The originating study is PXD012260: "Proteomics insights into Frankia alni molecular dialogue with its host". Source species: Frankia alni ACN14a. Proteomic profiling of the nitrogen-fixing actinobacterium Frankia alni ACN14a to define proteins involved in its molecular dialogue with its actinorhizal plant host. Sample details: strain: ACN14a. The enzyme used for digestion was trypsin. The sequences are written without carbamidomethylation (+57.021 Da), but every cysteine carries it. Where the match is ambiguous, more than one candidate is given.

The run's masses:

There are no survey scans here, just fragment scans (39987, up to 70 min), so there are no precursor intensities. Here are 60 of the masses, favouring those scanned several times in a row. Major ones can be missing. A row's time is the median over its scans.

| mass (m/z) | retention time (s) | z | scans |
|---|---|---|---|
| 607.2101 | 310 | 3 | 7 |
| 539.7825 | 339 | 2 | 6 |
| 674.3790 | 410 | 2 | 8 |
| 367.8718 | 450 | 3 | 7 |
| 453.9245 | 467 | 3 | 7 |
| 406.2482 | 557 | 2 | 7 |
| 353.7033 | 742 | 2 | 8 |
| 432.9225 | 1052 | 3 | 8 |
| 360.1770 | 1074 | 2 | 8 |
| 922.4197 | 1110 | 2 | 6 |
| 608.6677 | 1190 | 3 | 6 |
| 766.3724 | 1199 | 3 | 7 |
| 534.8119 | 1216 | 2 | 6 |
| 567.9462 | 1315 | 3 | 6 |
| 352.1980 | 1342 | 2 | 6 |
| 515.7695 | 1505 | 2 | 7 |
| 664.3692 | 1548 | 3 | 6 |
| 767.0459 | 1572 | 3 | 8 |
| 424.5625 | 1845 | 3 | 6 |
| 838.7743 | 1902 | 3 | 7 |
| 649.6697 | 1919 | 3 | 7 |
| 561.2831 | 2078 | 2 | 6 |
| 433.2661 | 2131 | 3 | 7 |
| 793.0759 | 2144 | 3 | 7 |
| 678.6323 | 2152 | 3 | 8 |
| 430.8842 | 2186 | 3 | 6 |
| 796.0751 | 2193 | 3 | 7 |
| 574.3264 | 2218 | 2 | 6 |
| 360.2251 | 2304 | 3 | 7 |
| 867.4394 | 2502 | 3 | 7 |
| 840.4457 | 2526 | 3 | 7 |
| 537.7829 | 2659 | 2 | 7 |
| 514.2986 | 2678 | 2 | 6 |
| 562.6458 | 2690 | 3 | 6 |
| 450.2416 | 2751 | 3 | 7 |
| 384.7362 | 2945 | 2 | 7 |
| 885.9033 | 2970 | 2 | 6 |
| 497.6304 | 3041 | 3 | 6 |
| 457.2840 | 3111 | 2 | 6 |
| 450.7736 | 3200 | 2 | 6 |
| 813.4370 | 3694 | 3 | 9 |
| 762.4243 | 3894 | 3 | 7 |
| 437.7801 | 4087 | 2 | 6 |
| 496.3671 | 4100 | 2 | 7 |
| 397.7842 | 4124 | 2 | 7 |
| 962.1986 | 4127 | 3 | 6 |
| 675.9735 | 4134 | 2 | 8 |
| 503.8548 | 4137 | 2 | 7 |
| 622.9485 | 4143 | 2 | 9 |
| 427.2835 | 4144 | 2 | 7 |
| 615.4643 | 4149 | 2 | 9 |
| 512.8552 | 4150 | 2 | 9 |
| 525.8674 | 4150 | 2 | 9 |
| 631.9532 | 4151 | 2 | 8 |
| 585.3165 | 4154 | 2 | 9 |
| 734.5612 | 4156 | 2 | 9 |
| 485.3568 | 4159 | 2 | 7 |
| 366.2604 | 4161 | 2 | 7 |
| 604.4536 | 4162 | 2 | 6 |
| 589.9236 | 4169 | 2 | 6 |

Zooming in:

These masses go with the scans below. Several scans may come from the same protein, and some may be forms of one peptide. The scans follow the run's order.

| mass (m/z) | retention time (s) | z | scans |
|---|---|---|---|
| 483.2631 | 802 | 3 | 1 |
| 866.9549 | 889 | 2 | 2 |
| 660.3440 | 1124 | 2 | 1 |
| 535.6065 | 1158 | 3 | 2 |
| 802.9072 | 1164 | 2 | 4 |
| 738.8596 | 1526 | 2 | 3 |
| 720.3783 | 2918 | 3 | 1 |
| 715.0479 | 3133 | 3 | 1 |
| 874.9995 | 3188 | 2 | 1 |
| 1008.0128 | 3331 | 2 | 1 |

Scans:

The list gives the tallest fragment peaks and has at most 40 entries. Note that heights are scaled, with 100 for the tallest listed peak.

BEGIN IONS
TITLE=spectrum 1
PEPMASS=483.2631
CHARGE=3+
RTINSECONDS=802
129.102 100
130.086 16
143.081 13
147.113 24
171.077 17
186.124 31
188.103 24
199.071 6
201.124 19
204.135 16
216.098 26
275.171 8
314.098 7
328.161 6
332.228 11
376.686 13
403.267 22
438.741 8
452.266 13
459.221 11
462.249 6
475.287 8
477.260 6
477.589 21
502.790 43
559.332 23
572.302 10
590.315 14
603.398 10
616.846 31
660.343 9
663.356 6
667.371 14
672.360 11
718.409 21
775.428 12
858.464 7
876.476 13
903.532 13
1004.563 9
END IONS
Peaks accounted for:
- 147.113: y1
- 332.228: y3
- 403.267: y4
- 718.409: y7
- 903.532: y9
- 452.266: y9^2
- 502.790: y10^2
- 559.332: y11^2
- 616.846: y12^2
- 667.371: y13^2
- 216.098: b2
- 129.102: y1-H2O
- 130.086: y1-NH3
- 199.071: b2-NH3
- 314.098: b3-NH3
- 188.103: a2
- 477.260: p-H2O^3
- 477.589: p-NH3^3
- 186.124: internal GK
- 201.124: internal SL
ID: NTDITGKDSLAGKK (0.65); or KNTDITGKDSLAGK (0.35)
Different peptides fit this precursor.
Source protein: Glutamate binding protein of ABC transporter system (FRAAL5714, Q0RDX0), if the peptide is right

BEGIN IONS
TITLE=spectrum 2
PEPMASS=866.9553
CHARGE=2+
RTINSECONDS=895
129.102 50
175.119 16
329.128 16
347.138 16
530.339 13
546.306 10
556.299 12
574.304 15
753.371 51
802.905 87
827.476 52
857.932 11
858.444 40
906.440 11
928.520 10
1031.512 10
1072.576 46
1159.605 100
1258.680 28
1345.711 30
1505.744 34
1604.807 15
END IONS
Peaks accounted for:
- 530.339: y4
- 827.476: y7
- 928.520: y8
- 1072.576: y10
- 1159.605: y11
- 1258.680: y12
- 1345.711: y13
- 1505.744: y14
- 753.371: y14^2
- 1604.807: y15
- 802.905: y15^2
- 574.304: b5
- 906.440: b9
- 129.102: y1-H2O
- 556.299: b5-H2O
- 546.306: a5
- 858.444: p-NH3^2
- 329.128: internal VCS-H2O
- 347.138: internal VCS
ID: KVCSVSGSTPAENIRK (0.99)
Source protein: Glutamate binding protein of ABC transporter system (FRAAL5714, Q0RDX0)

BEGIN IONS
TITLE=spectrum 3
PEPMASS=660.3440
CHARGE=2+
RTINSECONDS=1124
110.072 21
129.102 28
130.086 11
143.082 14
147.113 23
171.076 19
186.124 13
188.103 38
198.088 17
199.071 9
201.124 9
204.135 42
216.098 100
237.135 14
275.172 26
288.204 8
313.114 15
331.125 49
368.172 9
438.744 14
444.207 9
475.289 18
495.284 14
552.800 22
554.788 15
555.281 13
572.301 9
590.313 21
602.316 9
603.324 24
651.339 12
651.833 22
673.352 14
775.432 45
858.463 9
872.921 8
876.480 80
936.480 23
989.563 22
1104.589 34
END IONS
Peaks accounted for:
- 147.113: y1
- 204.135: y2
- 275.172: y3
- 475.289: y5
- 590.313: y6
- 775.432: y8
- 876.480: y9
- 438.744: y9^2
- 989.563: y10
- 495.284: y10^2
- 1104.589: y11
- 552.800: y11^2
- 603.324: y12^2
- 216.098: b2
- 331.125: b3
- 444.207: b4
- 129.102: y1-H2O
- 130.086: y1-NH3
- 186.124: y2-H2O
- 572.301: y6-H2O
- 858.463: y9-H2O
- 198.088: b2-H2O
- 199.071: b2-NH3
- 313.114: b3-H2O
- 188.103: a2
- 651.339: p-H2O^2
- 651.833: p-NH3^2
- 201.124: internal SL
ID: NTDITGKDSLAGK (0.99)
Source protein: Glutamate binding protein of ABC transporter system (FRAAL5714, Q0RDX0)

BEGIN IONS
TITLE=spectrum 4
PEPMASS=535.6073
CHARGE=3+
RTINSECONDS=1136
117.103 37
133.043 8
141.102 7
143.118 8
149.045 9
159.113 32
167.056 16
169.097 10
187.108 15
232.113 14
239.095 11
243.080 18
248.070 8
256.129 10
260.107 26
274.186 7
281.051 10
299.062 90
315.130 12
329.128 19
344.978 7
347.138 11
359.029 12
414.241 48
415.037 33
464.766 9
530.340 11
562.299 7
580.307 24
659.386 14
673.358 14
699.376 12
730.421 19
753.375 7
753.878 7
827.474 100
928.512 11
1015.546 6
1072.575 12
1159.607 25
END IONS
Relative to scan 2, the neutral mass is about 128.10 Da lighter. The peaks in common include that scan's y4, y7, y10, y11 and y14^2.
Peaks accounted for:
- 530.340: y4
- 659.386: y5
- 730.421: y6
- 827.474: y7
- 414.241: y7^2
- 464.766: y8^2
- 1015.546: y9
- 1072.575: y10
- 1159.607: y11
- 580.307: y11^2
- 673.358: y13^2
- 753.375: y14^2
- 260.107: b2
- 347.138: b3
- 329.128: b3-H2O
- 232.113: a2
- 141.102: internal PA-CO
- 159.113: internal SV-CO
- 169.097: internal PA
- 187.108: internal SV
- 248.070: internal CS
- 315.130: internal AEN
- 133.043: imm. C(cam)
- 753.878: y14^2 isotope
ID: VCSVSGSTPAENIRK (0.99)
Source protein: Glutamate binding protein of ABC transporter system (FRAAL5714, Q0RDX0)

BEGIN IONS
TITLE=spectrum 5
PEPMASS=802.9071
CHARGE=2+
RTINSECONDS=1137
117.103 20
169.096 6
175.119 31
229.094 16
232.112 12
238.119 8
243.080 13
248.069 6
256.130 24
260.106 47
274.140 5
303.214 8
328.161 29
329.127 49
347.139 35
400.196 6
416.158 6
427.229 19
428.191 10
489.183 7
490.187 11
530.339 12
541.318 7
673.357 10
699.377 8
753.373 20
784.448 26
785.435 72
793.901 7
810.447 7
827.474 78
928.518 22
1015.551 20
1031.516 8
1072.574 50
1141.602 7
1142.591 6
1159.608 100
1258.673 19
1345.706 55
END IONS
Same neutral mass as scan 4, at another charge and at about the same time. Shared peaks include scan 4's b3, y4, y7, y9, y10, y11, y13^2 and y14^2.
Peaks accounted for:
- 303.214: y2
- 530.339: y4
- 827.474: y7
- 928.518: y8
- 1015.551: y9
- 1072.574: y10
- 1159.608: y11
- 1258.673: y12
- 1345.706: y13
- 673.357: y13^2
- 753.373: y14^2
- 260.106: b2
- 347.139: b3
- 810.447: y7-NH3
- 1141.602: y11-H2O
- 329.127: b3-H2O
- 232.112: a2
- 793.901: p-H2O^2
- 169.096: internal PA
- 248.069: internal CS
- 256.130: internal SVS-H2O
- 274.140: internal SVS
ID: VCSVSGSTPAENIRK (0.99)
Source protein: Glutamate binding protein of ABC transporter system (FRAAL5714, Q0RDX0)

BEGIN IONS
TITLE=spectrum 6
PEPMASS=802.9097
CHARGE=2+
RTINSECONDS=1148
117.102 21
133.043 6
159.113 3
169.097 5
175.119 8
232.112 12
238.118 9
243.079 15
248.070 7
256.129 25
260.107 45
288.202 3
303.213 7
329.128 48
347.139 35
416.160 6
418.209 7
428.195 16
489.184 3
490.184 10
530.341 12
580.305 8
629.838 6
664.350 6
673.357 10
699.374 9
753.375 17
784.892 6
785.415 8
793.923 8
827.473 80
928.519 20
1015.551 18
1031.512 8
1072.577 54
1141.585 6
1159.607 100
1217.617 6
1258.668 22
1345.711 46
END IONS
The same neutral mass as scan 4, at another charge and at about the same time. Recurring here: that scan's y4, y7, y9, y10, y11, y11^2, y13^2 and y14^2.
Peaks accounted for:
- 303.213: y2
- 530.341: y4
- 827.473: y7
- 928.519: y8
- 1015.551: y9
- 1072.577: y10
- 1159.607: y11
- 580.305: y11^2
- 1258.668: y12
- 629.838: y12^2
- 1345.711: y13
- 673.357: y13^2
- 753.375: y14^2
- 260.107: b2
- 347.139: b3
- 1141.585: y11-H2O
- 664.350: y13-H2O^2
- 329.128: b3-H2O
- 428.195: b4-H2O
- 232.112: a2
- 169.097: internal PA
- 248.070: internal CS
- 133.043: imm. C(cam)
ID: VCSVSGSTPAENIRK (0.99)
Source protein: Glutamate binding protein of ABC transporter system (FRAAL5714, Q0RDX0)

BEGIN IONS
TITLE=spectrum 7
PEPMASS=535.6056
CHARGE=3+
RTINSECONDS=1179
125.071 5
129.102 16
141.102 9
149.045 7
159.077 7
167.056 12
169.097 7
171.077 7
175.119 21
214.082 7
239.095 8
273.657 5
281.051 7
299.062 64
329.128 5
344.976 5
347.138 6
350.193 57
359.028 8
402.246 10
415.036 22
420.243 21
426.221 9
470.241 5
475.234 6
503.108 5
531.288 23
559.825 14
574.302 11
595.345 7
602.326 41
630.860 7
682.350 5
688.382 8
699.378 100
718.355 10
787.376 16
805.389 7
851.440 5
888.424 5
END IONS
Compared with scan 2, the neutral mass is about 128.10 Da lighter. Shared peaks include scan 2's b5. Moved by the same mass: that scan's y4 to 402.246 (y3 here), y7 to 699.378 (y6 here).
Peaks accounted for:
- 175.119: y1
- 402.246: y3
- 531.288: y4
- 602.326: y5
- 699.378: y6
- 350.193: y6^2
- 475.234: b4
- 574.302: b5
- 718.355: b7
- 805.389: b8
- 682.350: y6-NH3
- 787.376: b8-H2O
- 888.424: b9-H2O
- 141.102: internal PA-CO
- 169.097: internal PA
- 329.128: internal VCS-H2O
- 347.138: internal VCS
ID: KVCSVSGSTPAENIR (0.99)
Source protein: Glutamate binding protein of ABC transporter system (FRAAL5714, Q0RDX0)

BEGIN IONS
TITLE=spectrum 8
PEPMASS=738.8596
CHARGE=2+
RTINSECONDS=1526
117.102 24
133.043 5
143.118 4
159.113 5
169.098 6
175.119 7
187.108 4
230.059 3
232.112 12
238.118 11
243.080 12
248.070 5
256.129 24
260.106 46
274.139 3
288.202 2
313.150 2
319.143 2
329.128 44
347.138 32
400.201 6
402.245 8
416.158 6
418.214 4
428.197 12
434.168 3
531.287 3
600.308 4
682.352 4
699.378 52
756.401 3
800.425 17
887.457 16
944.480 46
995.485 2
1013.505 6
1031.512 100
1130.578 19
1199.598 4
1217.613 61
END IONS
Compared with scan 7, this peptide measures about 128.09 Da lighter. Shared peaks include that scan's y1, y3, y4 and y6. Shifted by that mass: that scan's b4 to 347.138 (b3 here).
Peaks accounted for:
- 175.119: y1
- 288.202: y2
- 402.245: y3
- 531.287: y4
- 699.378: y6
- 800.425: y7
- 887.457: y8
- 944.480: y9
- 1031.512: y10
- 1130.578: y11
- 1217.613: y12
- 260.106: b2
- 347.138: b3
- 682.352: y6-NH3
- 1013.505: y10-H2O
- 1199.598: y12-H2O
- 600.308: y12-H2O^2
- 329.128: b3-H2O
- 428.197: b4-H2O
- 232.112: a2
- 319.143: a3
- 159.113: internal SV-CO
- 169.098: internal PA
- 187.108: internal SV
- 230.059: internal CS-H2O
- 248.070: internal CS
- 256.129: internal SVS-H2O
- 274.139: internal SVS
- 434.168: internal CSVS
- 133.043: imm. C(cam)
ID: VCSVSGSTPAENIR (0.99)
Source protein: Glutamate binding protein of ABC transporter system (FRAAL5714, Q0RDX0)

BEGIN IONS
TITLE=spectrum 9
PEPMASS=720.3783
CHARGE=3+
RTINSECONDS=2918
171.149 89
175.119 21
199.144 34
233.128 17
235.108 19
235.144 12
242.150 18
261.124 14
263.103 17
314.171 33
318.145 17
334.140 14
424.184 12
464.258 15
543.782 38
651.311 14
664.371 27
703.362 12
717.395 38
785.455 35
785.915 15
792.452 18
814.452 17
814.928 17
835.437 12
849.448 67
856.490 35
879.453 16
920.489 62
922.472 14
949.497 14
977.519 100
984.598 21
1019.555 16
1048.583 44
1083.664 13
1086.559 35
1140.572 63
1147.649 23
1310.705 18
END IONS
Peaks accounted for:
- 464.258: y4
- 664.371: y6
- 849.448: y8
- 920.489: y9
- 1019.555: y10
- 785.915: y15^2
- 717.395: b7
- 814.452: b8
- 977.519: b9
- 1140.572: b10
- 785.455: y8-CH4SO
- 856.490: y9-CH4SO
- 314.171: internal VVD
- 318.145: internal GPY
- 334.140: internal DFA
- 651.311: internal PYYVAG
ID: KVVDFAGPYYVAGQSIM[+15.9949]VAK (0.90)
Source protein: Glutamate binding protein of ABC transporter system (FRAAL5714, Q0RDX0)

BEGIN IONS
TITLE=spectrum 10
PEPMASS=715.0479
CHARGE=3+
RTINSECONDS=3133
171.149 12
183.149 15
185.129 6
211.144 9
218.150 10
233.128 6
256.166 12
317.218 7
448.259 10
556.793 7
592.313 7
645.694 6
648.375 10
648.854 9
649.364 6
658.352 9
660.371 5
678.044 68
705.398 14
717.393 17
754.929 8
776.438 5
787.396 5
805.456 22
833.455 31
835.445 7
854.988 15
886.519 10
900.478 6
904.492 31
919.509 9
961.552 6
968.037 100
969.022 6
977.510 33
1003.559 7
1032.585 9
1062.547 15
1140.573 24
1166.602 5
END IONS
Against scan 9, the neutral mass is about 15.99 Da lighter. Shared peaks include that scan's b7, b9 and b10. Shifted by that mass: that scan's y4 to 448.259, y6 to 648.375, y8 to 833.455, y9 to 904.492, y10 to 1003.559.
Peaks accounted for:
- 218.150: y2
- 317.218: y3
- 448.259: y4
- 648.375: y6
- 776.438: y7
- 833.455: y8
- 904.492: y9
- 1003.559: y10
- 660.371: b6
- 717.393: b7
- 977.510: b9
- 1140.573: b10
- 211.144: b2-NH3
ID: KVVDFAGPYYVAGQSIMVAK (0.99)
Source protein: Glutamate binding protein of ABC transporter system (FRAAL5714, Q0RDX0)

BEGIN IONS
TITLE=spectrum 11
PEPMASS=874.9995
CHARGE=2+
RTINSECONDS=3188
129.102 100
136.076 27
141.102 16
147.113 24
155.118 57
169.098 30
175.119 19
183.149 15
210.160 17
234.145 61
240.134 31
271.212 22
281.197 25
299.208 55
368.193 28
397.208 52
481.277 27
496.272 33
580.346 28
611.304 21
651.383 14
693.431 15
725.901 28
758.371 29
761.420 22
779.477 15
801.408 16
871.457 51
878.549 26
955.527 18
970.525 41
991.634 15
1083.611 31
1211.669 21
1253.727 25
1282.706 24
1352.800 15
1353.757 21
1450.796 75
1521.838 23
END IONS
Peaks accounted for:
- 147.113: y1
- 234.145: y2
- 397.208: y3
- 496.272: y4
- 611.304: y5
- 758.371: y6
- 871.457: y7
- 970.525: y8
- 1083.611: y9
- 1211.669: y10
- 1282.706: y11
- 1450.796: y13
- 725.901: y13^2
- 1521.838: y14
- 761.420: y14^2
- 299.208: b3
- 779.477: b8
- 878.549: b9
- 991.634: b10
- 1253.727: b12
- 1352.800: b13
- 129.102: y1-H2O
- 210.160: b2-H2O
- 281.197: b3-H2O
- 271.212: a3
- 141.102: internal AP-CO
- 169.098: internal AP
- 240.134: internal APA
- 368.193: internal PAAQ
- 481.277: internal PAAQL
- 580.346: internal PAAQLV
- 136.076: imm. Y
ID: KVAPAAQLVLFDVYSK (0.99)
Source protein: Glutamate binding protein of ABC transporter system (FRAAL5714, Q0RDX0)

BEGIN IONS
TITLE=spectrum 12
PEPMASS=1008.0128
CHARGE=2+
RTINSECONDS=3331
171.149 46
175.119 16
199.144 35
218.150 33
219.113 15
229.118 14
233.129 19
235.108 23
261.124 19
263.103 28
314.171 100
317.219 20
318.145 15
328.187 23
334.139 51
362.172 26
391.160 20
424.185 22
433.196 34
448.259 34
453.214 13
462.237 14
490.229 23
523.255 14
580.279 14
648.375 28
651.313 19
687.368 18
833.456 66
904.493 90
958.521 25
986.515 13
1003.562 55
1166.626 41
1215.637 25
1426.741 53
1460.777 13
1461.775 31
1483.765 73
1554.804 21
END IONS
Relative to scan 10, this peptide measures about 128.11 Da lighter. Shared peaks include scan 10's y2, y3, y4, y6, y8, y9 and y10.
Peaks accounted for:
- 218.150: y2
- 317.219: y3
- 448.259: y4
- 648.375: y6
- 833.456: y8
- 904.493: y9
- 1003.562: y10
- 1166.626: y11
- 1426.741: y13
- 1483.765: y14
- 1554.804: y15
- 199.144: b2
- 314.171: b3
- 171.149: a2
- 219.113: internal FA
- 233.129: internal PY-CO
- 235.108: internal DF-CO
- 261.124: internal PY
- 263.103: internal DF
- 318.145: internal GPY
- 334.139: internal DFA
- 362.172: internal VDF
- 391.160: internal DFAG
- 424.185: internal PYY
- 523.255: internal PYYV
- 651.313: internal PYYVAG
ID: VVDFAGPYYVAGQSIMVAK (0.90)
Source protein: Glutamate binding protein of ABC transporter system (FRAAL5714, Q0RDX0)

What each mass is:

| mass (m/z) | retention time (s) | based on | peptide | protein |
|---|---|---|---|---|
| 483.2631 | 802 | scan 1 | NTDITGKDSLAGKK (uncertain) | Glutamate binding protein of ABC transporter system (Q0RDX0), if the peptide is right |
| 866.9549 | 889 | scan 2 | KVCSVSGSTPAENIRK | Glutamate binding protein of ABC transporter system (Q0RDX0) |
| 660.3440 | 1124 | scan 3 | NTDITGKDSLAGK | Glutamate binding protein of ABC transporter system (Q0RDX0) |
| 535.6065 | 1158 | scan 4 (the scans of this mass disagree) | VCSVSGSTPAENIRK | Glutamate binding protein of ABC transporter system (Q0RDX0) |
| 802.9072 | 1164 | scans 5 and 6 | VCSVSGSTPAENIRK | Glutamate binding protein of ABC transporter system (Q0RDX0) |
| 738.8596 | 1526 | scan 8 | VCSVSGSTPAENIR | Glutamate binding protein of ABC transporter system (Q0RDX0) |
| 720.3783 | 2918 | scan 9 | KVVDFAGPYYVAGQSIM[+15.9949]VAK | Glutamate binding protein of ABC transporter system (Q0RDX0) |
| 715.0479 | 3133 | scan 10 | KVVDFAGPYYVAGQSIMVAK | Glutamate binding protein of ABC transporter system (Q0RDX0) |
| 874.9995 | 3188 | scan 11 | KVAPAAQLVLFDVYSK | Glutamate binding protein of ABC transporter system (Q0RDX0) |
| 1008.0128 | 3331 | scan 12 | VVDFAGPYYVAGQSIMVAK | Glutamate binding protein of ABC transporter system (Q0RDX0) |

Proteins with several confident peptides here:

- Scans 2, 3, 4, 5, 6, 7, 8, 9, 10, 11 and 12: 8 peptides of Glutamate binding protein of ABC transporter system (FRAAL5714, Q0RDX0). These scans cover residues 169-188 and 190-233 of its 330 residues. Scan 1 may belong here too.